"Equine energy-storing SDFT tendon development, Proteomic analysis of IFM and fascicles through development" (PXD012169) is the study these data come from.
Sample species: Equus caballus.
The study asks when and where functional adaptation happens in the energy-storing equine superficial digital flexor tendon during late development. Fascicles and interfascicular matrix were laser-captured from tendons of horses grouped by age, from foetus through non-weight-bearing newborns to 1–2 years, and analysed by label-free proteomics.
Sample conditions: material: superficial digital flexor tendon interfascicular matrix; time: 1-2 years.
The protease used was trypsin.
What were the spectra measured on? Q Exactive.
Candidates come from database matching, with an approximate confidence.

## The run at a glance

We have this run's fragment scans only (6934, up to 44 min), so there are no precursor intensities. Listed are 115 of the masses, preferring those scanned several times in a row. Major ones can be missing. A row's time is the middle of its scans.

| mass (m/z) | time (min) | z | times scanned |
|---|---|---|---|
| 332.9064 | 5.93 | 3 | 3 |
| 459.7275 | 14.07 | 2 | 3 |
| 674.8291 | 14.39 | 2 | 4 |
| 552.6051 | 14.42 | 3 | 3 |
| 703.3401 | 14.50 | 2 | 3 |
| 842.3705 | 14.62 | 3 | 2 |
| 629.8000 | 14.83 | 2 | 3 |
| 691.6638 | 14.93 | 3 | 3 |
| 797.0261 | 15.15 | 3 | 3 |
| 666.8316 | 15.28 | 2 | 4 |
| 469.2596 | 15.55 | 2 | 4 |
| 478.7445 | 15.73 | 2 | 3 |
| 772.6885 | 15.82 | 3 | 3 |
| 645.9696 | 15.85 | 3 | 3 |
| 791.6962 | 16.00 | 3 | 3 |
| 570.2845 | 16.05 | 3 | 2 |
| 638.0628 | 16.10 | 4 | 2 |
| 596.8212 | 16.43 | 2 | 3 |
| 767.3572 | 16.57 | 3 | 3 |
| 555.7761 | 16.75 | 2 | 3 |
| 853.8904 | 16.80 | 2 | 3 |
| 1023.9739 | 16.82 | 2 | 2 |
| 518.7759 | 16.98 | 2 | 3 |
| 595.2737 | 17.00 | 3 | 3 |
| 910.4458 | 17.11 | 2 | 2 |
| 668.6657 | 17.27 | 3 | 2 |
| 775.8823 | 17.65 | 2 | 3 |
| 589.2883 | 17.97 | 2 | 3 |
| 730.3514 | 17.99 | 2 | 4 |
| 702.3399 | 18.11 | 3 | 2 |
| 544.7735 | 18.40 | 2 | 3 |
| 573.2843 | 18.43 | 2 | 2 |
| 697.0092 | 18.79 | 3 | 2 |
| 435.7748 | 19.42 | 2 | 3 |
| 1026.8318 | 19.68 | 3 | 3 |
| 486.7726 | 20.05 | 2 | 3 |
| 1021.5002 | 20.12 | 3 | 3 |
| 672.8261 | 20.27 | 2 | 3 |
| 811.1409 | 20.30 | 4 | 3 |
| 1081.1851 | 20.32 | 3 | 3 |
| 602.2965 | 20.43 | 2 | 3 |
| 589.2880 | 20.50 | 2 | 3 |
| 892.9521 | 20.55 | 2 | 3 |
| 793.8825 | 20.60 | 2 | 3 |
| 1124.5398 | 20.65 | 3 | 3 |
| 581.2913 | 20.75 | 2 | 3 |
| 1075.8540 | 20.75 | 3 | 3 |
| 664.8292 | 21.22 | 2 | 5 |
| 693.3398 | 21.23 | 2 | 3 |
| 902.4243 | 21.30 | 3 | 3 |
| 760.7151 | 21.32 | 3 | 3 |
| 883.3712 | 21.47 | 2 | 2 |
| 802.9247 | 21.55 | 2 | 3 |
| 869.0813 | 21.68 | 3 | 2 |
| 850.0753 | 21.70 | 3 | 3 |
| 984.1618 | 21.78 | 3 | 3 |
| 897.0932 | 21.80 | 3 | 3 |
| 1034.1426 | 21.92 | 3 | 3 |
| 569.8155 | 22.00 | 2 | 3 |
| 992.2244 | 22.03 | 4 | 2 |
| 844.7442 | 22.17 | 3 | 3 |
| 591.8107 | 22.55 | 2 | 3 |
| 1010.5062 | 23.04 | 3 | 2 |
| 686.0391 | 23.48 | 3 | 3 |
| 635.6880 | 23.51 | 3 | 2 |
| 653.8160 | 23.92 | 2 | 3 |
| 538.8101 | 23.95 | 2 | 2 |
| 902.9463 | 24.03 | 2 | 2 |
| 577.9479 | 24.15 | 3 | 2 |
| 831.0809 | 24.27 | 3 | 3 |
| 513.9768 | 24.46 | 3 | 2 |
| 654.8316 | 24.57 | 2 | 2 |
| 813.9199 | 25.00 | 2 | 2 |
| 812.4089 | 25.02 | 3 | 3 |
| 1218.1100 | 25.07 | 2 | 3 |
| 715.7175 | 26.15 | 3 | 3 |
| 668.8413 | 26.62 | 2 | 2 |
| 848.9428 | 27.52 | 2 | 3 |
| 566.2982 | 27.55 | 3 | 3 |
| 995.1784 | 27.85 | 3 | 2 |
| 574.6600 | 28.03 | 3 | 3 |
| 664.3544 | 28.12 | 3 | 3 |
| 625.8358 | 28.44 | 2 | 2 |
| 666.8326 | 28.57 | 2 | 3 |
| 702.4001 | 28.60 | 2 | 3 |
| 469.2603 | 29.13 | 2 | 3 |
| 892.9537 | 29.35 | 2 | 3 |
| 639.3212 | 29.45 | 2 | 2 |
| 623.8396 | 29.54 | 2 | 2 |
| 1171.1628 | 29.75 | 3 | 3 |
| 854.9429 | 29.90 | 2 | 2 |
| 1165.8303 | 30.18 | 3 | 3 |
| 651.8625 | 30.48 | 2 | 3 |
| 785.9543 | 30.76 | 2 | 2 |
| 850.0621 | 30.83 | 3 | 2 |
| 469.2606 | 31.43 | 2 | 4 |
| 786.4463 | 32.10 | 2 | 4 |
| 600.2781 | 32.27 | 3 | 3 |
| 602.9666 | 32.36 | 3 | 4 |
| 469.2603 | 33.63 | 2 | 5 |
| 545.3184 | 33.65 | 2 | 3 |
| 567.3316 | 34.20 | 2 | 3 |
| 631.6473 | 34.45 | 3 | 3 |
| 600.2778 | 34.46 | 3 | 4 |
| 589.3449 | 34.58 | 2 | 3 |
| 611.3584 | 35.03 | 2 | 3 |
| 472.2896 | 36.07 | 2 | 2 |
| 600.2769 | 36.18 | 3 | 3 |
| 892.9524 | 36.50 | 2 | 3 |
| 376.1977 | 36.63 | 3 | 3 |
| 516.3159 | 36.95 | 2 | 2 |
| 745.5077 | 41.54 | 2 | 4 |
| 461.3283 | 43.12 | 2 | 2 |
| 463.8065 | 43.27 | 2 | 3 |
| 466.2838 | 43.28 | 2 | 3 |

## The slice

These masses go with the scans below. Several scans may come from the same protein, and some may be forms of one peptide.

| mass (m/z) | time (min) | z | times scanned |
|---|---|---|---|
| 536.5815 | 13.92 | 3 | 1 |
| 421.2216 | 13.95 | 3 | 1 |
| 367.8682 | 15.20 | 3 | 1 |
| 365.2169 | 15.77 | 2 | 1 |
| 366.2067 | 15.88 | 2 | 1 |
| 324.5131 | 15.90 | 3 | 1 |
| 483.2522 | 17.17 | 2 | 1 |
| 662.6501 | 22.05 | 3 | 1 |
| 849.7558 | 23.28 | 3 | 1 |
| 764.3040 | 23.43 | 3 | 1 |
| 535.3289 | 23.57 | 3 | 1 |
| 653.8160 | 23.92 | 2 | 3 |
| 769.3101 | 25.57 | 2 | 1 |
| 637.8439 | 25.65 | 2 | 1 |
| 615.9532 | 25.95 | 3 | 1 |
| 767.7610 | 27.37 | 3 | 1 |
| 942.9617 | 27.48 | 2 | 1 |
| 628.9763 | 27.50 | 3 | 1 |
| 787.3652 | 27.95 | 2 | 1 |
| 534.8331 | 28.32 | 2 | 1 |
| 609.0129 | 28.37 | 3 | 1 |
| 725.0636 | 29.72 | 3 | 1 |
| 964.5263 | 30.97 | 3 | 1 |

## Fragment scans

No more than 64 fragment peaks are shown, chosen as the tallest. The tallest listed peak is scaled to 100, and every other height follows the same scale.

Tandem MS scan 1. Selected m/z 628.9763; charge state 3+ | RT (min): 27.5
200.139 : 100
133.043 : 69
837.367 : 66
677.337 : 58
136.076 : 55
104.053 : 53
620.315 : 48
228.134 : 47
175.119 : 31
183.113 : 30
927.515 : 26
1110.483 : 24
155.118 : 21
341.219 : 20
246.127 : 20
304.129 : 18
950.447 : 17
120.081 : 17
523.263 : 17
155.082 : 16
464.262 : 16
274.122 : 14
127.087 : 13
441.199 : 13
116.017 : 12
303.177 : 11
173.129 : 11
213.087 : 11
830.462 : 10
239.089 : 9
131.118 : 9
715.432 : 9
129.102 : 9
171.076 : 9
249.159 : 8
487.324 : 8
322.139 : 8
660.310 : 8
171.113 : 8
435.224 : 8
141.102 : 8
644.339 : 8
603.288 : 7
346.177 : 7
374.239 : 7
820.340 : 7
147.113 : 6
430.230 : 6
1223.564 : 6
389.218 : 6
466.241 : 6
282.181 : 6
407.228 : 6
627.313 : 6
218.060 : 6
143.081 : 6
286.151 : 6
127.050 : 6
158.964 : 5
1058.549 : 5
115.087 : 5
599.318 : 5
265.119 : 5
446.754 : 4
Putative peptide: NLIGTYIC[Carbamidomethyl]IC[Carbamidomethyl]GPGYQR
Estimated probability: 0.99
Protein: Fibrillin-1 (FBN1, F7CKI7)
Interpreted peaks:
m/z 127.087: internal-GP-CO
m/z 133.043: imm(C(cam))
m/z 136.076: imm(Y)
m/z 155.082: internal-GP
m/z 171.113: internal-IG
m/z 175.119: y1
m/z 200.139: a2
m/z 218.060: internal-C[Carbamidomethyl]G
m/z 228.134: b2
m/z 246.127: internal-IC[Carbamidomethyl]-CO
m/z 265.119: internal-TY
m/z 274.122: internal-IC[Carbamidomethyl]
m/z 286.151: y2-NH3
m/z 303.177: y2
m/z 304.129: internal-GTY-H2O
m/z 322.139: internal-GTY
m/z 341.219: b3
m/z 435.224: internal-IGTY
m/z 466.241: y3
m/z 523.263: y4
m/z 603.288: y5-NH3
m/z 620.315: y5
m/z 644.339: b6-H2O
m/z 660.310: y6-NH3
m/z 677.337: y6
m/z 820.340: y7-NH3
m/z 837.367: y7
m/z 950.447: y8
m/z 1110.483: y9
m/z 1223.564: y10

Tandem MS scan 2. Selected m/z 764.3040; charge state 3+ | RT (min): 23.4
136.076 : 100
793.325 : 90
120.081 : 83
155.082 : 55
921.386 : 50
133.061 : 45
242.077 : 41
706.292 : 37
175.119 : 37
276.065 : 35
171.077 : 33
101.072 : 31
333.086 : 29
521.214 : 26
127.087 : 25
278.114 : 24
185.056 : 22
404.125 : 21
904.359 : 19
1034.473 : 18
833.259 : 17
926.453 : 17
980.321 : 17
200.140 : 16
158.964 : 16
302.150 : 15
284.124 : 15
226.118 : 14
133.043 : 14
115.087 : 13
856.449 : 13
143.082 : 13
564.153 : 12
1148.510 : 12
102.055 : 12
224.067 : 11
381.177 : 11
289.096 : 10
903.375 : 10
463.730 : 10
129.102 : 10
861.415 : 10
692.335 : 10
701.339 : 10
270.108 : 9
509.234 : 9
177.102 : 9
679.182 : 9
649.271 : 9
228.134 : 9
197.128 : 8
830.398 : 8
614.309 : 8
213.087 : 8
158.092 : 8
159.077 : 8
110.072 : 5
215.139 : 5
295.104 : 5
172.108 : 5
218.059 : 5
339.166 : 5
Putative peptide: DC[Carbamidomethyl]GAC[Carbamidomethyl]DPGFYNLQSGQGC[Carbamidomethyl]ER
Estimated probability: 0.99
Protein: Laminin subunit gamma-1 (LAMC1, F7CV04)
Interpreted peaks:
m/z 101.072: imm(Q)
m/z 102.055: imm(E)
m/z 120.081: imm(F)
m/z 127.087: internal-PG-CO
m/z 133.043: imm(C(cam))
m/z 136.076: imm(Y)
m/z 155.082: internal-PG
m/z 158.092: y1-NH3
m/z 175.119: y1
m/z 200.140: internal-NL-CO
m/z 213.087: internal-DP
m/z 218.059: internal-C[Carbamidomethyl]G
m/z 228.134: internal-NL
m/z 270.108: internal-DPG
m/z 276.065: b2
m/z 278.114: internal-YN
m/z 289.096: internal-C[Carbamidomethyl]GA
m/z 302.150: internal-PGF
m/z 333.086: b3
m/z 404.125: b4
m/z 521.214: y4
m/z 564.153: b5
m/z 649.271: y5
m/z 679.182: b6
m/z 706.292: y6
m/z 793.325: y7
m/z 833.259: b8
m/z 903.375: y8-H2O
m/z 904.359: y8-NH3
m/z 921.386: y8
m/z 980.321: b9
m/z 1034.473: y9
m/z 1148.510: y10

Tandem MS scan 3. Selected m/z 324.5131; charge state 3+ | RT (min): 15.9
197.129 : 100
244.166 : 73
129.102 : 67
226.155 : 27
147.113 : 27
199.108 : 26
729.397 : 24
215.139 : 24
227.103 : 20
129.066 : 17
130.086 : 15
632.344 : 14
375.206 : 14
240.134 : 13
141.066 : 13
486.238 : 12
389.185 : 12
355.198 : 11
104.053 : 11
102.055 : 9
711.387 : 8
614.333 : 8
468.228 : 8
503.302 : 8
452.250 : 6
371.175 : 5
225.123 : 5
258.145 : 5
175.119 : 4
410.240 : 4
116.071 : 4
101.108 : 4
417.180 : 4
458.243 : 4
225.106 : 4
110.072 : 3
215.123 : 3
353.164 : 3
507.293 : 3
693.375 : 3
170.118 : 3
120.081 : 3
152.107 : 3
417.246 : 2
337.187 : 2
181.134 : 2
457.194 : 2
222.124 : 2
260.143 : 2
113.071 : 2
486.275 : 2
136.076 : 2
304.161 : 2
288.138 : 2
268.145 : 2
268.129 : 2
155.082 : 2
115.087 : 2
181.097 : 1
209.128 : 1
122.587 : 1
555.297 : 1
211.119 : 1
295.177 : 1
Putative peptide: ELPEKMPK
Estimated probability: 0.99
Protein: Decorin (DCN, O46542)
Interpreted peaks:
m/z 101.108: imm(K)
m/z 102.055: a1
m/z 104.053: imm(M)
m/z 122.587: y2²⁺
m/z 129.102: y1-H2O
m/z 130.086: y1-NH3
m/z 147.113: y1
m/z 215.139: a2
m/z 225.123: b2-H2O
m/z 226.155: y2-H2O
m/z 244.166: y2
m/z 337.187: internal-PEK-H2O
m/z 355.198: internal-PEK
m/z 371.175: internal-EKM-H2O
m/z 375.206: y3
m/z 389.185: internal-EKM
m/z 486.238: internal-PEKM
m/z 486.275: y4-NH3
m/z 503.302: y4
m/z 614.333: y5-H2O
m/z 632.344: y5
m/z 711.387: y6-H2O
m/z 729.397: y6

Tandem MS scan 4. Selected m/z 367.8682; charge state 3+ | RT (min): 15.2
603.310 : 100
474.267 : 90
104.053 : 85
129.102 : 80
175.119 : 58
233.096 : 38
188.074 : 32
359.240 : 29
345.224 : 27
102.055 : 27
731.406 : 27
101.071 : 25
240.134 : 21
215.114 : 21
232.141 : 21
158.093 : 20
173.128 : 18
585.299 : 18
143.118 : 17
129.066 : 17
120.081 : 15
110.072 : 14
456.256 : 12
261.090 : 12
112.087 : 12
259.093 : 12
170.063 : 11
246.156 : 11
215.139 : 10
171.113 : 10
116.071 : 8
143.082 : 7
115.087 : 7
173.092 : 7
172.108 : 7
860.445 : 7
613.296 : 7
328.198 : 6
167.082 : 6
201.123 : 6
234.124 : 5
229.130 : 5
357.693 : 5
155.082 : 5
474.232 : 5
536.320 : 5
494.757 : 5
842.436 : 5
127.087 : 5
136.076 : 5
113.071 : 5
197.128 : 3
Putative peptide: LGAEKEDLAR
Estimated probability: 0.99
Protein: Myocilin (MYOC, F6QKR7)
Interpreted peaks:
m/z 101.071: internal-GA-CO
m/z 102.055: imm(E)
m/z 112.087: imm(R-NH3)
m/z 129.066: internal-GA
m/z 143.118: a2
m/z 158.093: y1-NH3
m/z 171.113: b2
m/z 175.119: y1
m/z 229.130: y2-NH3
m/z 246.156: y2
m/z 357.693: y6-NH3²⁺
m/z 359.240: y3
m/z 456.256: y4-H2O
m/z 474.267: y4
m/z 494.757: y9²⁺
m/z 585.299: y5-H2O
m/z 603.310: y5
m/z 731.406: y6
m/z 842.436: y7-H2O
m/z 860.445: y7

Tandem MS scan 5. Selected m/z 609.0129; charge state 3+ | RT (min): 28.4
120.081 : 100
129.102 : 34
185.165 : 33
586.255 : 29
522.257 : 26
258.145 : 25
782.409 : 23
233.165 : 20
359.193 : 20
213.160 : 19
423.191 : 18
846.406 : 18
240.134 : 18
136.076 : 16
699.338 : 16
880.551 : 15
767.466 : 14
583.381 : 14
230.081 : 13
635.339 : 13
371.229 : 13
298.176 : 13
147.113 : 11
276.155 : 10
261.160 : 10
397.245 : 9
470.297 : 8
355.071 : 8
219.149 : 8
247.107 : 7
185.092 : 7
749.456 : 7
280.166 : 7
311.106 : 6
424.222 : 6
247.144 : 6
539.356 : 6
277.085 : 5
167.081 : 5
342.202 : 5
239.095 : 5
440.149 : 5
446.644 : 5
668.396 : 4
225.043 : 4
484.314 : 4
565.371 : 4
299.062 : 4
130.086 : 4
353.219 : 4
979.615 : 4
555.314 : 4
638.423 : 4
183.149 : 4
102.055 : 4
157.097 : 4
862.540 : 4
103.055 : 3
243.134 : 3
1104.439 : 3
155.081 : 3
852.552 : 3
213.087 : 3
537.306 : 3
Putative peptide: VLEKLPSLVFLYM[Oxidation]EK
Estimated probability: 0.99
Protein: Proline and arginine rich end leucine rich repeat protein (PRELP, A0A5F5PMQ1)
Interpreted peaks:
m/z 102.055: imm(E)
m/z 120.081: imm(F)
m/z 129.102: y1-H2O
m/z 130.086: y1-NH3
m/z 136.076: imm(Y)
m/z 147.113: y1
m/z 157.097: internal-PS-CO
m/z 167.081: internal-PS-H2O
m/z 185.092: internal-PS
m/z 185.165: a2
m/z 213.160: b2
m/z 219.149: internal-VF-CO
m/z 233.165: internal-FL-CO
m/z 243.134: internal-LE
m/z 247.144: internal-VF
m/z 258.145: y2-H2O
m/z 261.160: internal-FL
m/z 276.155: y2
m/z 277.085: internal-M[Oxidation]E
m/z 280.166: internal-LPS-H2O
m/z 298.176: internal-LPS
m/z 311.106: internal-YM[Oxidation]
m/z 342.202: b3
m/z 353.219: internal-LEK-H2O
m/z 359.193: y3-CH4SO
m/z 371.229: internal-LEK
m/z 397.245: internal-PSLV
m/z 423.191: y3
m/z 424.222: internal-FLY
m/z 440.149: internal-YM[Oxidation]E
m/z 470.297: b4
m/z 484.314: internal-LEKL
m/z 522.257: y4-CH4SO
m/z 565.371: b5-H2O
m/z 583.381: b5
m/z 586.255: y4
m/z 635.339: y5-CH4SO
m/z 699.338: y5
m/z 749.456: b7-H2O
m/z 767.466: b7
m/z 782.409: y6-CH4SO
m/z 846.406: y6
m/z 852.552: a8
m/z 862.540: b8-H2O
m/z 880.551: b8
m/z 979.615: b9

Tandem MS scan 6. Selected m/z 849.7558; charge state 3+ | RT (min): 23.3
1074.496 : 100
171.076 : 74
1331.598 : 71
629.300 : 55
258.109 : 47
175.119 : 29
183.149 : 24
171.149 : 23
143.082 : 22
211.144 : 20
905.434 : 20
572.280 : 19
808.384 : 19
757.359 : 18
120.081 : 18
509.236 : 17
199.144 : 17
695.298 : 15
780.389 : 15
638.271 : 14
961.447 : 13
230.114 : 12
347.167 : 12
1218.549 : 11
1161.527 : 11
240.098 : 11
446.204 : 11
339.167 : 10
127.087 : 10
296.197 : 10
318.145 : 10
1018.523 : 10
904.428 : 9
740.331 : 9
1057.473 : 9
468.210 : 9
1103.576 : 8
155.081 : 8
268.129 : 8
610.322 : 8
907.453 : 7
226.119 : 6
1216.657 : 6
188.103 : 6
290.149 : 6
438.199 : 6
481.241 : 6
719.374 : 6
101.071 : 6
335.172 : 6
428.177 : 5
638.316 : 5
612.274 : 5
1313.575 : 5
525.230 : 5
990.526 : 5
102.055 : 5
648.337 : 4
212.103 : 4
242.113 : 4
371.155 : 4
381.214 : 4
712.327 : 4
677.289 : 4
Putative peptide: VVPLP[Oxidation]GPP[Oxidation]GAEGLP[Oxidation]GSP[Oxidation]GFQGPQGDR
Estimated probability: 0.65
Other contenders: none of these, probability 0.35
Protein: Collagen type IV alpha 1 chain (COL4A1, A0A9L0SYP8), if the peptide is right
Interpreted peaks:
m/z 101.071: imm(Q)
m/z 102.055: imm(E)
m/z 120.081: imm(F)
m/z 127.087: internal-GP-CO
m/z 143.082: internal-P[Oxidation]G-CO
m/z 155.081: internal-GP
m/z 171.076: internal-P[Oxidation]G
m/z 171.149: a2
m/z 175.119: y1
m/z 183.149: internal-PL-CO
m/z 199.144: b2
m/z 211.144: internal-PL
m/z 226.119: internal-PQ
m/z 240.098: internal-GAE-H2O
m/z 242.113: internal-P[Oxidation]GA
m/z 258.109: internal-GAE
m/z 268.129: internal-P[Oxidation]GP
m/z 290.149: y2
m/z 296.197: b3
m/z 318.145: internal-P[Oxidation]GF
m/z 339.167: internal-PP[Oxidation]GA
m/z 347.167: y3
m/z 371.155: internal-P[Oxidation]GAE
m/z 381.214: internal-PLP[Oxidation]G
m/z 428.177: internal-P[Oxidation]GAEG
m/z 438.199: internal-P[Oxidation]GPP[Oxidation]G
m/z 446.204: internal-P[Oxidation]GFQ
m/z 468.210: internal-PP[Oxidation]GAE
m/z 509.236: internal-P[Oxidation]GPP[Oxidation]GA
m/z 525.230: internal-PP[Oxidation]GAEG
m/z 572.280: y5
m/z 612.274: y6-NH3
m/z 629.300: y6
m/z 740.331: y7-NH3
m/z 757.359: y7
m/z 904.428: y8
m/z 961.447: y9
m/z 1057.473: y10-NH3
m/z 1074.496: y10
m/z 1103.576: b12
m/z 1161.527: y11
m/z 1216.657: b13
m/z 1218.549: y12
m/z 1331.598: y13

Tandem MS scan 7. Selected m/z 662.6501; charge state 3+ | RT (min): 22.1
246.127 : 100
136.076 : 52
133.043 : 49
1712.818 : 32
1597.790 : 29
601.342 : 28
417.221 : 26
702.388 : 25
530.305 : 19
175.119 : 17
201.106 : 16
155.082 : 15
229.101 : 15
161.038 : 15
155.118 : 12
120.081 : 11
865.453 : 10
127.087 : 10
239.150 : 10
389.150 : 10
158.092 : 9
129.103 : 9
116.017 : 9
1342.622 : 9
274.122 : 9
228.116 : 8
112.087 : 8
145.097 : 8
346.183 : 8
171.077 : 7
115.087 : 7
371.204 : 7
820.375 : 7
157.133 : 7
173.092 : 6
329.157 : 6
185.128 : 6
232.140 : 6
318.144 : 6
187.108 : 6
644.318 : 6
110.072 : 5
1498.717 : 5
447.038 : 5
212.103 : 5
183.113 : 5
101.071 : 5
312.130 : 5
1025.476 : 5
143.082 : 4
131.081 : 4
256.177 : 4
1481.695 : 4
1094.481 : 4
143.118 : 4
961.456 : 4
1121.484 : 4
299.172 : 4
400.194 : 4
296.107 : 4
Putative peptide: C[Carbamidomethyl]IDVRPGYC[Carbamidomethyl]YTALANGR
Estimated probability: 0.99
Protein: Fibrillin-1 (FBN1, F7CKI7)
Interpreted peaks:
m/z 112.087: imm(R-NH3)
m/z 127.087: internal-PG-CO
m/z 133.043: a1
m/z 136.076: imm(Y)
m/z 145.097: internal-TA-CO
m/z 155.082: internal-PG
m/z 157.133: internal-AL-CO
m/z 158.092: y1-NH3
m/z 173.092: internal-TA
m/z 175.119: y1
m/z 185.128: internal-AL
m/z 232.140: y2
m/z 246.127: a2
m/z 256.177: internal-VR
m/z 274.122: b2
m/z 299.172: internal-LAN
m/z 318.144: internal-PGY
m/z 329.157: y3-NH3
m/z 346.183: y3
m/z 371.204: internal-DVR
m/z 389.150: b3
m/z 400.194: y4-NH3
m/z 417.221: y4
m/z 530.305: y5
m/z 601.342: y6
m/z 644.318: b5
m/z 702.388: y7
m/z 865.453: y8
m/z 961.456: b8
m/z 1025.476: y9
m/z 1121.484: b9
m/z 1342.622: y12
m/z 1481.695: y13-NH3
m/z 1498.717: y13
m/z 1597.790: y14
m/z 1712.818: y15

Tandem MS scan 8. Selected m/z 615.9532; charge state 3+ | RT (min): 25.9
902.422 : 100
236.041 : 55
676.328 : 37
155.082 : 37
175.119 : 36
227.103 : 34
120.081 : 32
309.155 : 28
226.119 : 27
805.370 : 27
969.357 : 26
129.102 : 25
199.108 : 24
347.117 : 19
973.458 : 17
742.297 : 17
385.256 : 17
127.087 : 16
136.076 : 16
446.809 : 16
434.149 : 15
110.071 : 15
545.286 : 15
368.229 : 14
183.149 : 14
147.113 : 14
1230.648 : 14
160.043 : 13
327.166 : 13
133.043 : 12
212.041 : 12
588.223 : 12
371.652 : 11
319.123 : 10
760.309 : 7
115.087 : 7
Putative peptide: C[Carbamidomethyl]WSPGATIAPEMC[Carbamidomethyl]PIR
Estimated probability: 0.99
Protein: Fibrillin-1 (FBN1, F7CKI7)
Interpreted peaks:
m/z 127.087: internal-PG-CO
m/z 133.043: a1
m/z 155.082: internal-PG
m/z 175.119: y1
m/z 199.108: internal-PE-CO
m/z 226.119: internal-PGA
m/z 227.103: internal-PE
m/z 319.123: a2
m/z 327.166: internal-PGAT
m/z 347.117: b2
m/z 368.229: y3-NH3
m/z 385.256: y3
m/z 434.149: b3
m/z 545.286: y4
m/z 588.223: b5
m/z 676.328: y5
m/z 742.297: b7-H2O
m/z 760.309: b7
m/z 805.370: y6
m/z 902.422: y7
m/z 973.458: y8

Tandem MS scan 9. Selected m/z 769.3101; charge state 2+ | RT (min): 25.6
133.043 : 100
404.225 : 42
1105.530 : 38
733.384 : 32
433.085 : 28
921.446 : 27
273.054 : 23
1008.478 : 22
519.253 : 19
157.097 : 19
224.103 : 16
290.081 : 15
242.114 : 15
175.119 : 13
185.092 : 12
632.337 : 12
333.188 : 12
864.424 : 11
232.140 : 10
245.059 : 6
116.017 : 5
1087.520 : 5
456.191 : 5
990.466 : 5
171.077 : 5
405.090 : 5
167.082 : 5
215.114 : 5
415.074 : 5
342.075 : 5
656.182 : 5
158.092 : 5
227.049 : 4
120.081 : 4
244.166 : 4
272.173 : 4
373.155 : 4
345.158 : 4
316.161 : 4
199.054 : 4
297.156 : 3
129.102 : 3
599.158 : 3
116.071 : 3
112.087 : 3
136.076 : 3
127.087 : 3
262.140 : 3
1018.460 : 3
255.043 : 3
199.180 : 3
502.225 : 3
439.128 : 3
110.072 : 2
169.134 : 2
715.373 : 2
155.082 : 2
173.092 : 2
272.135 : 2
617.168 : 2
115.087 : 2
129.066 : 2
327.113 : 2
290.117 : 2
Putative peptide: C[Pyro-carbamidomethyl]EC[Carbamidomethyl]PSGMTLDATGR
Estimated probability: 0.75
Other contenders: none of these, probability 0.25
Protein: Fibrillin-1 (FBN1, F7CKI7), if the peptide is right
Interpreted peaks:
m/z 112.087: imm(R-NH3)
m/z 116.017: a1
m/z 133.043: imm(C(cam))
m/z 155.082: internal-AT-H2O
m/z 157.097: internal-PS-CO
m/z 158.092: y1-NH3
m/z 167.082: internal-PS-H2O
m/z 173.092: internal-AT
m/z 175.119: y1
m/z 185.092: internal-PS
m/z 215.114: y2-NH3
m/z 224.103: internal-PSG-H2O
m/z 232.140: y2
m/z 242.114: internal-PSG
m/z 245.059: a2
m/z 255.043: b2-H2O
m/z 273.054: b2
m/z 290.081: internal-EC[Carbamidomethyl]
m/z 290.117: internal-GMT
m/z 316.161: y3-NH3
m/z 333.188: y3
m/z 373.155: internal-PSGM
m/z 404.225: y4
m/z 405.090: a3
m/z 415.074: b3-H2O
m/z 433.085: b3
m/z 502.225: y5-NH3
m/z 519.253: y5
m/z 599.158: b5-H2O
m/z 617.168: b5
m/z 632.337: y6
m/z 656.182: b6-H2O
m/z 715.373: y7-H2O
m/z 733.384: y7
m/z 864.424: y8
m/z 921.446: y9
m/z 990.466: y10-H2O
m/z 1008.478: y10
m/z 1087.520: y11-H2O
m/z 1105.530: y11

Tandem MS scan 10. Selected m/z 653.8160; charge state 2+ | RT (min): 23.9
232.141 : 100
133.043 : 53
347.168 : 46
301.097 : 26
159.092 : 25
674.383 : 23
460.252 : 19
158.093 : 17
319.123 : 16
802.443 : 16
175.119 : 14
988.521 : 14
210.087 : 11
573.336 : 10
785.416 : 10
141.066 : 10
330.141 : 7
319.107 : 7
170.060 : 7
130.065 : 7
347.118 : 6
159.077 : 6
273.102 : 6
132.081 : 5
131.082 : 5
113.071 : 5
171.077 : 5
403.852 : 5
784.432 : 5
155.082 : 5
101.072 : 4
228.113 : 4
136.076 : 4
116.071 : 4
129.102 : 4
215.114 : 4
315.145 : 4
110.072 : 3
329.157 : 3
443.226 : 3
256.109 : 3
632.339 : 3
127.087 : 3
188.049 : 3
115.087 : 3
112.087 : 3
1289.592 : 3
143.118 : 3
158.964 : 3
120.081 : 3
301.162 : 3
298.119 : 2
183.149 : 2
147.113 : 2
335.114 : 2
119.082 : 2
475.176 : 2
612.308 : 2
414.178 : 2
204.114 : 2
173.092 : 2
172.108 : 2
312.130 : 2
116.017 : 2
Putative peptide: GTC[Carbamidomethyl]WQTIIDGR
Estimated probability: 0.99
Protein: Fibrillin-1 (FBN1, F7CKI7)
Interpreted peaks:
m/z 101.072: imm(Q)
m/z 112.087: imm(R-NH3)
m/z 131.082: a2
m/z 133.043: imm(C(cam))
m/z 141.066: b2-H2O
m/z 158.093: y1-NH3
m/z 159.077: b2
m/z 159.092: imm(W)
m/z 175.119: y1
m/z 215.114: y2-NH3
m/z 232.141: y2
m/z 301.097: b3-H2O
m/z 315.145: internal-WQ
m/z 319.107: b3
m/z 319.123: internal-C[Carbamidomethyl]W-CO
m/z 329.157: y3-H2O
m/z 330.141: y3-NH3
m/z 347.118: internal-C[Carbamidomethyl]W
m/z 347.168: y3
m/z 443.226: y4-NH3
m/z 460.252: y4
m/z 475.176: internal-C[Carbamidomethyl]WQ
m/z 573.336: y5
m/z 674.383: y6
m/z 784.432: y7-H2O
m/z 785.416: y7-NH3
m/z 802.443: y7
m/z 988.521: y8

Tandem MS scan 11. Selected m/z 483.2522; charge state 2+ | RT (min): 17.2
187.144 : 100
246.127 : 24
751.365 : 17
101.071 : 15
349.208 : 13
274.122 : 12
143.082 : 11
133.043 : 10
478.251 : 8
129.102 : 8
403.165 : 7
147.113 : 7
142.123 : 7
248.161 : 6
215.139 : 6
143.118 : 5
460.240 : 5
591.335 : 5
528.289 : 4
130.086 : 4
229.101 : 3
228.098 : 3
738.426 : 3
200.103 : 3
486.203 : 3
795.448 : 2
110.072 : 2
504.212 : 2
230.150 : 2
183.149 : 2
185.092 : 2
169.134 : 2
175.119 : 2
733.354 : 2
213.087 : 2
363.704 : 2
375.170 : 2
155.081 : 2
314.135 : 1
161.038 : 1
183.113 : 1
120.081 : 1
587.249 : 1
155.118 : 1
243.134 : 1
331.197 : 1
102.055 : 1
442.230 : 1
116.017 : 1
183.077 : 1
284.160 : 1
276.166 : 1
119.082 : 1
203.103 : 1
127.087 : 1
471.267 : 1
Putative peptide: TIC[Carbamidomethyl]IETTK
Estimated probability: 0.99
Protein: Fibrillin-1 (FBN1, F7CKI7)
Interpreted peaks:
m/z 102.055: imm(E)
m/z 129.102: y1-H2O
m/z 130.086: y1-NH3
m/z 133.043: imm(C(cam))
m/z 147.113: y1
m/z 185.092: internal-TT-H2O
m/z 187.144: a2
m/z 203.103: internal-TT
m/z 215.139: b2
m/z 230.150: y2-H2O
m/z 243.134: internal-IE
m/z 246.127: internal-IC[Carbamidomethyl]-CO
m/z 248.161: y2
m/z 274.122: internal-IC[Carbamidomethyl]
m/z 331.197: y3-H2O
m/z 349.208: y3
m/z 375.170: b3
m/z 403.165: internal-C[Carbamidomethyl]IE
m/z 460.240: y4-H2O
m/z 478.251: y4
m/z 504.212: internal-C[Carbamidomethyl]IET
m/z 591.335: y5
m/z 733.354: y6-H2O
m/z 751.365: y6

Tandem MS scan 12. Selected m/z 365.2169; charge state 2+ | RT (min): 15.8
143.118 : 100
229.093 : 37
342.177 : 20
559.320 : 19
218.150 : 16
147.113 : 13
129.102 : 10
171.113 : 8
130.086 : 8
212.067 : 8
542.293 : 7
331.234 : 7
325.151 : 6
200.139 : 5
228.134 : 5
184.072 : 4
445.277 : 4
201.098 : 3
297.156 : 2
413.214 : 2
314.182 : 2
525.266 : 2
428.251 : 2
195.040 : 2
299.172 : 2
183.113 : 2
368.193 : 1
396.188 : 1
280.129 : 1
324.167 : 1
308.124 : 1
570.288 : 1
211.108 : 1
Putative peptide: GLNNLAK
Estimated probability: 0.99
Protein: Decorin (DCN, O46542)
Interpreted peaks:
m/z 129.102: y1-H2O
m/z 130.086: y1-NH3
m/z 143.118: a2
m/z 147.113: y1
m/z 171.113: b2
m/z 200.139: y2-H2O
m/z 201.098: internal-NN-CO
m/z 218.150: y2
m/z 228.134: internal-LN
m/z 229.093: internal-NN
m/z 299.172: internal-NLA
m/z 331.234: y3
m/z 342.177: internal-LNN
m/z 413.214: internal-NNLA
m/z 428.251: y4-NH3
m/z 445.277: y4
m/z 542.293: y5-NH3
m/z 559.320: y5

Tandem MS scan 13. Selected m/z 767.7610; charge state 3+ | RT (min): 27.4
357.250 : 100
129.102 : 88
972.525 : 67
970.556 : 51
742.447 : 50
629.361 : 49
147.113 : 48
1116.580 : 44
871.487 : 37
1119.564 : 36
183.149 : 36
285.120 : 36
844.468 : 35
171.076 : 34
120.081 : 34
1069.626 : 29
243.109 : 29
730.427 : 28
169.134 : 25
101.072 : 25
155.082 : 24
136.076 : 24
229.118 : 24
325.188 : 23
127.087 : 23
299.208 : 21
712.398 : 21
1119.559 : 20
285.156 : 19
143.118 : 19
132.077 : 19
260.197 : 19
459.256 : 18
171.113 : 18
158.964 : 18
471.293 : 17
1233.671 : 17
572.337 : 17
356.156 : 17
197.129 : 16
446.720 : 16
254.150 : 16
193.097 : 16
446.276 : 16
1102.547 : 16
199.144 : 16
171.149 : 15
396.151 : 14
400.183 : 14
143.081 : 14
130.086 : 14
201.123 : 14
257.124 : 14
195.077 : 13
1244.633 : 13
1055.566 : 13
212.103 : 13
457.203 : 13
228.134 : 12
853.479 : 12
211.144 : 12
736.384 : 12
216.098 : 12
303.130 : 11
Putative peptide: KAVFNGLNQM[Oxidation]IVVELGTNPLK
Estimated probability: 0.99
Protein: Decorin (DCN, O46542)
Interpreted peaks:
m/z 101.072: imm(Q)
m/z 120.081: imm(F)
m/z 129.102: y1-H2O
m/z 130.086: y1-NH3
m/z 143.118: internal-AV-CO
m/z 147.113: y1
m/z 171.113: internal-AV
m/z 171.149: internal-VV-CO
m/z 183.149: internal-PL-CO
m/z 199.144: internal-VV
m/z 201.123: internal-VE-CO
m/z 211.144: internal-PL
m/z 212.103: internal-NP
m/z 216.098: internal-TN
m/z 228.134: internal-LN
m/z 229.118: internal-VE
m/z 243.109: internal-NQ
m/z 260.197: y2
m/z 285.156: internal-NGL
m/z 299.208: b3
m/z 325.188: internal-NPL
m/z 357.250: y3
m/z 446.276: b4
m/z 471.293: y4
m/z 572.337: y5
m/z 629.361: y6
m/z 730.427: b7
m/z 742.447: y7
m/z 844.468: b8
m/z 853.479: y8-H2O
m/z 871.487: y8
m/z 970.556: y9
m/z 972.525: b9
m/z 1055.566: b10-CH4SO
m/z 1069.626: y10
m/z 1119.564: b10

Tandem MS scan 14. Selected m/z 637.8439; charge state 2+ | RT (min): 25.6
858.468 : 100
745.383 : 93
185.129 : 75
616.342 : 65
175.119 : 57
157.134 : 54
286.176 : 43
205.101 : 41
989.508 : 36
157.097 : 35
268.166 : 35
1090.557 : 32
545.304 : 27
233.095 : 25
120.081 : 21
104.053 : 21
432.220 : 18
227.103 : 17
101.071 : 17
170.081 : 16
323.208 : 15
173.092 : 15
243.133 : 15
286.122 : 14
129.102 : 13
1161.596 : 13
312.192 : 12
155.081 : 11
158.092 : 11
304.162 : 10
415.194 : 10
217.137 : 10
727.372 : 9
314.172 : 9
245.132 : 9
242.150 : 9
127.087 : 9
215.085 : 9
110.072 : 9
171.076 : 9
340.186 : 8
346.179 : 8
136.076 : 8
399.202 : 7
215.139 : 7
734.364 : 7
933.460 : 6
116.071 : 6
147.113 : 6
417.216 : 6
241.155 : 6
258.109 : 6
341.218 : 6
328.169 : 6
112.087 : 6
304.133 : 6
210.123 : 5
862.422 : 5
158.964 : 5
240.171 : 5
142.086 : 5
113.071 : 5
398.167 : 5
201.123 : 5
Putative peptide: LATMLEALQER
Estimated probability: 0.99
Protein: Caveolae associated protein 3 (CAVIN3, F7DT73)
Interpreted peaks:
m/z 101.071: imm(Q)
m/z 104.053: imm(M)
m/z 112.087: imm(R-NH3)
m/z 155.081: internal-AT-H2O
m/z 157.134: a2
m/z 158.092: y1-NH3
m/z 173.092: internal-AT
m/z 175.119: y1
m/z 185.129: b2
m/z 205.101: internal-TM-CO
m/z 215.085: internal-TM-H2O
m/z 215.139: internal-LE-CO
m/z 217.137: internal-ML-CO
m/z 233.095: internal-TM
m/z 242.150: internal-LQ
m/z 243.133: internal-LE
m/z 245.132: internal-ML
m/z 258.109: internal-QE
m/z 268.166: b3-H2O
m/z 286.122: internal-ATM-H2O
m/z 286.176: b3
m/z 304.133: internal-ATM
m/z 304.162: y2
m/z 314.172: internal-LEA
m/z 328.169: internal-TML-H2O
m/z 346.179: internal-TML
m/z 399.202: b4-H2O
m/z 415.194: y3-NH3
m/z 417.216: b4
m/z 432.220: y3
m/z 545.304: y4
m/z 616.342: y5
m/z 727.372: y6-H2O
m/z 745.383: y6
m/z 858.468: y7
m/z 989.508: y8
m/z 1090.557: y9
m/z 1161.596: y10

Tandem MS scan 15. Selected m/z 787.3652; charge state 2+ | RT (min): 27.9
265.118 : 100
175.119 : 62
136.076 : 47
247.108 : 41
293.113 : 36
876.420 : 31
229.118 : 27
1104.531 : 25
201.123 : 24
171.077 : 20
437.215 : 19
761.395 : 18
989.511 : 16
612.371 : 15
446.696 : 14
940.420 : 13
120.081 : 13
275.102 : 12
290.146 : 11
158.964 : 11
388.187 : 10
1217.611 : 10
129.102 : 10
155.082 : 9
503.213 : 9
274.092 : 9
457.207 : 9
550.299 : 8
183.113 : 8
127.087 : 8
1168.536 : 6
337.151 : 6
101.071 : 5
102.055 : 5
Putative peptide: EYLDIDQM[Oxidation]IFDR
Estimated probability: 0.99
Protein: Amine oxidase (F6T7X3)
Interpreted peaks:
m/z 101.071: imm(Q)
m/z 102.055: a1
m/z 120.081: imm(F)
m/z 136.076: imm(Y)
m/z 175.119: y1
m/z 201.123: internal-LD-CO
m/z 229.118: internal-LD
m/z 265.118: a2
m/z 275.102: b2-H2O
m/z 290.146: y2
m/z 293.113: b2
m/z 388.187: b3-H2O
m/z 437.215: y3
m/z 503.213: b4-H2O
m/z 550.299: y4
m/z 761.395: y6-CH4SO
m/z 876.420: y7-CH4SO
m/z 940.420: y7
m/z 989.511: y8-CH4SO
m/z 1104.531: y9-CH4SO
m/z 1168.536: y9
m/z 1217.611: y10-CH4SO

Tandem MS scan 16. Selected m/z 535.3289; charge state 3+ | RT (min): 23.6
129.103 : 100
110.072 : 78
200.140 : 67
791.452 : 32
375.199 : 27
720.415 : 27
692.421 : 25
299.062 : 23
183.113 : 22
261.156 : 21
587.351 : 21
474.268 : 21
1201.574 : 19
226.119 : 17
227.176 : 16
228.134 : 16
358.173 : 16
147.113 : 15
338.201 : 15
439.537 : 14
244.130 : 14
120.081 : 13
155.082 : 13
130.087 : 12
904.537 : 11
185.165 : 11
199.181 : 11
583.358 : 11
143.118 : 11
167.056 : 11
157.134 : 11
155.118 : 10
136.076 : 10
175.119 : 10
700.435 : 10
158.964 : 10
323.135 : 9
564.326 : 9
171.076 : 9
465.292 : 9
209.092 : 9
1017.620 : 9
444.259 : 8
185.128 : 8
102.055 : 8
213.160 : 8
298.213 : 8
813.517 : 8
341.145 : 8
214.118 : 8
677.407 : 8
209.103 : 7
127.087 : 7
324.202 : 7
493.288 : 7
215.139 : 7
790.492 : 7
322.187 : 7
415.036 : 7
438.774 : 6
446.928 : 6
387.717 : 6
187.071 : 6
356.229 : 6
Putative peptide: NLKNLHALILVNNK
Estimated probability: 0.99
Protein: Decorin (DCN, O46542)
Interpreted peaks:
m/z 110.072: imm(H)
m/z 129.103: y1-H2O
m/z 130.087: y1-NH3
m/z 147.113: y1
m/z 157.134: internal-AL-CO
m/z 185.128: internal-AL
m/z 185.165: internal-LV-CO
m/z 199.181: internal-LI-CO
m/z 200.140: a2
m/z 209.103: internal-HA
m/z 213.160: internal-LV
m/z 214.118: internal-VN
m/z 227.176: internal-LI
m/z 228.134: b2
m/z 244.130: y2-NH3
m/z 261.156: y2
m/z 298.213: internal-ALI
m/z 322.187: internal-LHA
m/z 356.229: b3
m/z 358.173: y3-NH3
m/z 375.199: y3
m/z 387.717: b7-NH3²⁺
m/z 444.259: b8-NH3²⁺
m/z 474.268: y4
m/z 493.288: internal-KNLH
m/z 583.358: b5
m/z 587.351: y5
m/z 692.421: a6
m/z 700.435: y6
m/z 720.415: b6
m/z 791.452: b7
m/z 813.517: y7
m/z 904.537: b8
m/z 1017.620: b9

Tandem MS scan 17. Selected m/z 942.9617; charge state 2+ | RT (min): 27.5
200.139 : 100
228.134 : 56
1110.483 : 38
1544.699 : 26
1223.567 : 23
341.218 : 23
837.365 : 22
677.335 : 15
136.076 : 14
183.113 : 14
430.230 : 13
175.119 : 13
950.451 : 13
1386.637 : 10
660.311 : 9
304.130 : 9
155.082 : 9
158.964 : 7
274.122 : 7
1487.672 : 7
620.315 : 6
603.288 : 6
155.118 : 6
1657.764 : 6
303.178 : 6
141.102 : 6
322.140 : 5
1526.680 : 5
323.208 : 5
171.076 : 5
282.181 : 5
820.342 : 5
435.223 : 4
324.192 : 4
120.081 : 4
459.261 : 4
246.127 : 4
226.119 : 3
The same neutral mass as scan 1, at another charge and at about the same time. The peaks in common include that scan's y1, y2, y5, y6, y7, y8, y9 and y10.
Putative peptide: NLIGTYIC[Carbamidomethyl]IC[Carbamidomethyl]GPGYQR
Estimated probability: 0.99
Protein: Fibrillin-1 (FBN1, F7CKI7)
Interpreted peaks:
m/z 136.076: imm(Y)
m/z 155.082: internal-GP
m/z 175.119: y1
m/z 200.139: a2
m/z 228.134: b2
m/z 246.127: internal-IC[Carbamidomethyl]-CO
m/z 274.122: internal-IC[Carbamidomethyl]
m/z 303.178: y2
m/z 304.130: internal-GTY-H2O
m/z 322.140: internal-GTY
m/z 323.208: b3-H2O
m/z 324.192: b3-NH3
m/z 341.218: b3
m/z 435.223: internal-IGTY
m/z 603.288: y5-NH3
m/z 620.315: y5
m/z 660.311: y6-NH3
m/z 677.335: y6
m/z 820.342: y7-NH3
m/z 837.365: y7
m/z 950.451: y8
m/z 1110.483: y9
m/z 1223.567: y10
m/z 1386.637: y11
m/z 1487.672: y12
m/z 1526.680: y13-H2O
m/z 1544.699: y13

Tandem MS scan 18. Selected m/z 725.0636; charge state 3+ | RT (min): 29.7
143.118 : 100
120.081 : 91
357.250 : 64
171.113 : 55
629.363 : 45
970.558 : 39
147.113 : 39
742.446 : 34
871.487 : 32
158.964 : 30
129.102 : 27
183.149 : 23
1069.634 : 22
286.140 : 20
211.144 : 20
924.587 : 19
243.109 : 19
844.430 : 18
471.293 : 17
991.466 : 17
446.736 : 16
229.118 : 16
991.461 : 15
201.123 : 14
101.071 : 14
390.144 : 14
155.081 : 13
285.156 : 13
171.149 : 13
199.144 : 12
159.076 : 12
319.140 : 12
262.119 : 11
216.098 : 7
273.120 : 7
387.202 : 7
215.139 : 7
Relative to scan 13, this peptide measures about 128.09 Da lighter. Recurring here: scan 13's y1, y3, y4, y6, y7, y8, y9 and y10. Shifted by that mass: that scan's b3 to 171.113 (b2 here), b9 to 844.430 (b8 here), b10 to 991.466 (b9 here).
Putative peptide: AVFNGLNQM[Oxidation]IVVELGTNPLK
Estimated probability: 0.99
Protein: Decorin (DCN, O46542)
Interpreted peaks:
m/z 101.071: imm(Q)
m/z 120.081: imm(F)
m/z 129.102: y1-H2O
m/z 143.118: a2
m/z 147.113: y1
m/z 159.076: internal-GT
m/z 171.113: b2
m/z 171.149: internal-VV-CO
m/z 183.149: internal-PL-CO
m/z 199.144: internal-VV
m/z 201.123: internal-VE-CO
m/z 211.144: internal-PL
m/z 216.098: internal-TN
m/z 229.118: internal-VE
m/z 243.109: internal-NQ
m/z 262.119: internal-FN
m/z 273.120: internal-GTN
m/z 285.156: internal-NGL
m/z 319.140: internal-FNG
m/z 357.250: y3
m/z 390.144: internal-NQM[Oxidation]
m/z 471.293: y4
m/z 629.363: y6
m/z 742.446: y7
m/z 844.430: b8
m/z 871.487: y8
m/z 970.558: y9
m/z 991.466: b9
m/z 1069.634: y10

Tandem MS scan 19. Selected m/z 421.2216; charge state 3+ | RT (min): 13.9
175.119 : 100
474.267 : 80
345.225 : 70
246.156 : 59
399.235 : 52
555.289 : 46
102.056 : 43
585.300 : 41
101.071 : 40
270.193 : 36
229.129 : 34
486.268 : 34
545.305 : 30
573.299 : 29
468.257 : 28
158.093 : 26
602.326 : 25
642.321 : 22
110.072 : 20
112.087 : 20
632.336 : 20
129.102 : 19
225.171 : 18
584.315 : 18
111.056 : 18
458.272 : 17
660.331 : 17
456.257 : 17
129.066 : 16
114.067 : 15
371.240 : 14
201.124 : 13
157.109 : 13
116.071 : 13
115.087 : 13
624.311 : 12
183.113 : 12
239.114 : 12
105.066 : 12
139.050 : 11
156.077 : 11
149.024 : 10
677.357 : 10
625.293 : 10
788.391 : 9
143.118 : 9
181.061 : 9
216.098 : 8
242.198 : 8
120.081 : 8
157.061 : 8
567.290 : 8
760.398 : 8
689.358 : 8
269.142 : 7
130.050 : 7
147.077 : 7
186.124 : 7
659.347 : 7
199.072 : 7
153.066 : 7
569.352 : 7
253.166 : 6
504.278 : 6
Putative peptide: RLESSSQEVAR
Estimated probability: 0.99
Protein: Myocilin (MYOC, F6QKR7)
Interpreted peaks:
m/z 101.071: imm(Q)
m/z 102.056: imm(E)
m/z 112.087: imm(R-NH3)
m/z 157.109: y1-H2O
m/z 158.093: y1-NH3
m/z 175.119: y1
m/z 216.098: internal-SQ
m/z 229.129: y2-NH3
m/z 242.198: a2
m/z 246.156: y2
m/z 253.166: b2-NH3
m/z 270.193: b2
m/z 345.225: y3
m/z 371.240: a3
m/z 399.235: b3
m/z 456.257: y4-H2O
m/z 458.272: a4
m/z 468.257: b4-H2O
m/z 474.267: y4
m/z 486.268: b4
m/z 545.305: a5
m/z 555.289: b5-H2O
m/z 573.299: b5
m/z 584.315: y5-H2O
m/z 585.300: y5-NH3
m/z 602.326: y5
m/z 632.336: a6
m/z 642.321: b6-H2O
m/z 660.331: b6
m/z 689.358: y6
m/z 760.398: a7
m/z 788.391: b7

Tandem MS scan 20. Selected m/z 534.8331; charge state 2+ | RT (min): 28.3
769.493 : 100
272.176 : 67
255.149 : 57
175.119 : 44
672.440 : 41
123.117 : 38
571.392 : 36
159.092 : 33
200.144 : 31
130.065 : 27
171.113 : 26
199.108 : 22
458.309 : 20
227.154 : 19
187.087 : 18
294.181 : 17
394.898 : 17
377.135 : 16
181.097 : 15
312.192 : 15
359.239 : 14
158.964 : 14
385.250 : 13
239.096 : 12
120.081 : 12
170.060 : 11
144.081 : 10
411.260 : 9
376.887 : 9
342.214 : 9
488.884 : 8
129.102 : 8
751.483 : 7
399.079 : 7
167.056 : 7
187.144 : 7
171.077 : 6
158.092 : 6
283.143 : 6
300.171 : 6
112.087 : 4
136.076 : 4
Putative peptide: WLPTLVLAR
Estimated probability: 0.99
Protein: Solute carrier family 29 member 1 (SLC29A1, A0A3Q2HRQ8)
Interpreted peaks:
m/z 112.087: imm(R-NH3)
m/z 158.092: y1-NH3
m/z 159.092: imm(W)
m/z 171.113: internal-PT-CO
m/z 175.119: y1
m/z 181.097: internal-PT-H2O
m/z 199.108: internal-PT
m/z 272.176: a2
m/z 294.181: internal-LPT-H2O
m/z 300.171: b2
m/z 312.192: internal-LPT
m/z 342.214: y3-NH3
m/z 359.239: y3
m/z 385.250: y7²⁺
m/z 411.260: internal-PTLV
m/z 458.309: y4
m/z 571.392: y5
m/z 672.440: y6
m/z 751.483: y7-H2O
m/z 769.493: y7

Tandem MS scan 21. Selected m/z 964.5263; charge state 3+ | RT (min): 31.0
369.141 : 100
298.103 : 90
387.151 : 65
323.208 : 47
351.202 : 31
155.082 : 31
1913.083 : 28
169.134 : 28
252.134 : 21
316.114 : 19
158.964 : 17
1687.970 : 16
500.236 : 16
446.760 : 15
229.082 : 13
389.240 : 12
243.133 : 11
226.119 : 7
Putative peptide: [Acetyl]-GESALEPGPVPGAPAGGPVHAVTVVTLLEK
Estimated probability: 0.60
Other contenders: none of these, probability 0.40
Protein: Caveolae associated protein 3 (CAVIN3, F7DT73), if the peptide is right
Interpreted peaks:
m/z 155.082: internal-PG
m/z 226.119: internal-PGA
m/z 229.082: b2
m/z 243.133: internal-LE
m/z 252.134: internal-PGP
m/z 298.103: b3-H2O
m/z 316.114: b3
m/z 351.202: internal-PGPV
m/z 369.141: b4-H2O
m/z 387.151: b4
m/z 389.240: y3
m/z 500.236: b5
m/z 1687.970: y17
m/z 1913.083: y20

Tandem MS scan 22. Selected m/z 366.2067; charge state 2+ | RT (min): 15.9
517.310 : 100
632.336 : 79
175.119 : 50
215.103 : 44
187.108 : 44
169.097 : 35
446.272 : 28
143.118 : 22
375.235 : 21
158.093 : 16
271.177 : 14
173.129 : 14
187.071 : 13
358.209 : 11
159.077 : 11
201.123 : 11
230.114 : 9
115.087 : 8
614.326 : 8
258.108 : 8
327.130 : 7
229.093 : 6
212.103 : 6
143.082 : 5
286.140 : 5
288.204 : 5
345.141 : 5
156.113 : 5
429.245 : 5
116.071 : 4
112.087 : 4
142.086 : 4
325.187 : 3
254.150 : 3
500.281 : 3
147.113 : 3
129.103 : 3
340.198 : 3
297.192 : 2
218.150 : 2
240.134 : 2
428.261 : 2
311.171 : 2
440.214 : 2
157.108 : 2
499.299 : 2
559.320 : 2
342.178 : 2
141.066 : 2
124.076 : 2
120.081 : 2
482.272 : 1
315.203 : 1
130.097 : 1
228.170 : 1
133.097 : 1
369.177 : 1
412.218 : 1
Putative peptide: VDAASLR
Estimated probability: 0.99
Protein: Decorin (DCN, O46542)
Interpreted peaks:
m/z 112.087: imm(R-NH3)
m/z 115.087: internal-AA-CO
m/z 141.066: internal-AS-H2O
m/z 143.082: internal-AA
m/z 157.108: y1-H2O
m/z 158.093: y1-NH3
m/z 159.077: internal-AS
m/z 173.129: internal-SL-CO
m/z 175.119: y1
m/z 187.071: internal-DA
m/z 187.108: a2
m/z 201.123: internal-SL
m/z 212.103: internal-AAS-H2O
m/z 215.103: b2
m/z 230.114: internal-AAS
m/z 258.108: internal-DAA
m/z 271.177: y2-NH3
m/z 286.140: b3
m/z 288.204: y2
m/z 345.141: internal-DAAS
m/z 358.209: y3-NH3
m/z 375.235: y3
m/z 428.261: y4-H2O
m/z 429.245: y4-NH3
m/z 446.272: y4
m/z 499.299: y5-H2O
m/z 500.281: y5-NH3
m/z 517.310: y5
m/z 614.326: y6-H2O
m/z 632.336: y6

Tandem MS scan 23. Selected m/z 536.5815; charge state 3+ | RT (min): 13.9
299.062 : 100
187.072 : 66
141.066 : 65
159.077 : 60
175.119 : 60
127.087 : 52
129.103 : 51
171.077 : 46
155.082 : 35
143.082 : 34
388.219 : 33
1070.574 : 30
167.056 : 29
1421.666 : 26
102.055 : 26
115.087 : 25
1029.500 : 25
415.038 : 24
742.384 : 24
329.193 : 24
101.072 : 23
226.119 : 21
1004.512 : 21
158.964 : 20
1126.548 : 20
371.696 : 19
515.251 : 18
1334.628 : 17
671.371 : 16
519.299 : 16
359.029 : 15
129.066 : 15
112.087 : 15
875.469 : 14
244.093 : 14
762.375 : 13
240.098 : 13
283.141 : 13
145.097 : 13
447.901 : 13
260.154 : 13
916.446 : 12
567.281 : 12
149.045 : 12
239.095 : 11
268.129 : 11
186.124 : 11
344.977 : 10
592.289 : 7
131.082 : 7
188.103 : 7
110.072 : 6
Putative peptide: ADSSNEEAVADTSRR
Estimated probability: 0.99
Protein: Laminin subunit alpha-4 (LAMA4, F6ZDJ2)
Interpreted peaks:
m/z 102.055: imm(E)
m/z 112.087: imm(R-NH3)
m/z 159.077: a2
m/z 175.119: y1
m/z 187.072: b2
m/z 260.154: y4²⁺
m/z 519.299: y4
m/z 567.281: y10²⁺
m/z 875.469: y8
m/z 1004.512: y9
m/z 1334.628: y12
m/z 1421.666: y13

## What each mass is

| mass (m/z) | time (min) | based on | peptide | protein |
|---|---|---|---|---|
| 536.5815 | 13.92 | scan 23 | ADSSNEEAVADTSRR | LAMA4 |
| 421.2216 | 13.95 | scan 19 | RLESSSQEVAR | MYOC |
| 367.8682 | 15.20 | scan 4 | LGAEKEDLAR | MYOC |
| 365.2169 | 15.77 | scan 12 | GLNNLAK | DCN |
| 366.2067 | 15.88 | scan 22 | VDAASLR | DCN |
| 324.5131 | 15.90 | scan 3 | ELPEKMPK | DCN |
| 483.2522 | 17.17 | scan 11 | TIC[Carbamidomethyl]IETTK | FBN1 |
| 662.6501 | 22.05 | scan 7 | C[Carbamidomethyl]IDVRPGYC[Carbamidomethyl]YTALANGR | FBN1 |
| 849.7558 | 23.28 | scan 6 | VVPLP[Oxidation]GPP[Oxidation]GAEGLP[Oxidation]GSP[Oxidation]GFQGPQGDR (uncertain) | COL4A1, if the peptide is right |
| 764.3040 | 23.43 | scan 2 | DC[Carbamidomethyl]GAC[Carbamidomethyl]DPGFYNLQSGQGC[Carbamidomethyl]ER | LAMC1 |
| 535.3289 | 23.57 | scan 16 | NLKNLHALILVNNK | DCN |
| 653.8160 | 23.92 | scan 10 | GTC[Carbamidomethyl]WQTIIDGR | FBN1 |
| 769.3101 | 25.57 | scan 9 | C[Pyro-carbamidomethyl]EC[Carbamidomethyl]PSGMTLDATGR (uncertain) | FBN1, if the peptide is right |
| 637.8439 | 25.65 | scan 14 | LATMLEALQER | CAVIN3 |
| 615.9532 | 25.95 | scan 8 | C[Carbamidomethyl]WSPGATIAPEMC[Carbamidomethyl]PIR | FBN1 |
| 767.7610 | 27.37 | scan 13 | KAVFNGLNQM[Oxidation]IVVELGTNPLK | DCN |
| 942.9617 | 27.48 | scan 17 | NLIGTYIC[Carbamidomethyl]IC[Carbamidomethyl]GPGYQR | FBN1 |
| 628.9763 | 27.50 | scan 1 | NLIGTYIC[Carbamidomethyl]IC[Carbamidomethyl]GPGYQR | FBN1 |
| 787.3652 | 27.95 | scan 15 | EYLDIDQM[Oxidation]IFDR | Amine oxidase (F6T7X3) |
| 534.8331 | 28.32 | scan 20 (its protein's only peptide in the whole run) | WLPTLVLAR | SLC29A1 (rests on one peptide) |
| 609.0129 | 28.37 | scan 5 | VLEKLPSLVFLYM[Oxidation]EK | PRELP |
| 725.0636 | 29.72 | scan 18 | AVFNGLNQM[Oxidation]IVVELGTNPLK | DCN |
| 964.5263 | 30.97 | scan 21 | [Acetyl]-GESALEPGPVPGAPAGGPVHAVTVVTLLEK (uncertain) | CAVIN3, if the peptide is right |

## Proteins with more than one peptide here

- Scans 1, 7, 8, 10, 11 and 17: 5 peptides of Fibrillin-1 (FBN1, F7CKI7). These scans cover residues 328-344, 365-380, 846-864 and 2270-2285 of its 2874 residues. Scan 9 may belong here too.
- Scans 3, 12, 13, 16, 18 and 22: 6 peptides of Decorin (DCN, O46542). These scans cover residues 104-117, 144-151, 168-188 and 237-250 of its 360 residues.
- Scans 4 and 19: 2 peptides of Myocilin (MYOC, F6QKR7). These scans cover residues 145-165 of its 490 residues.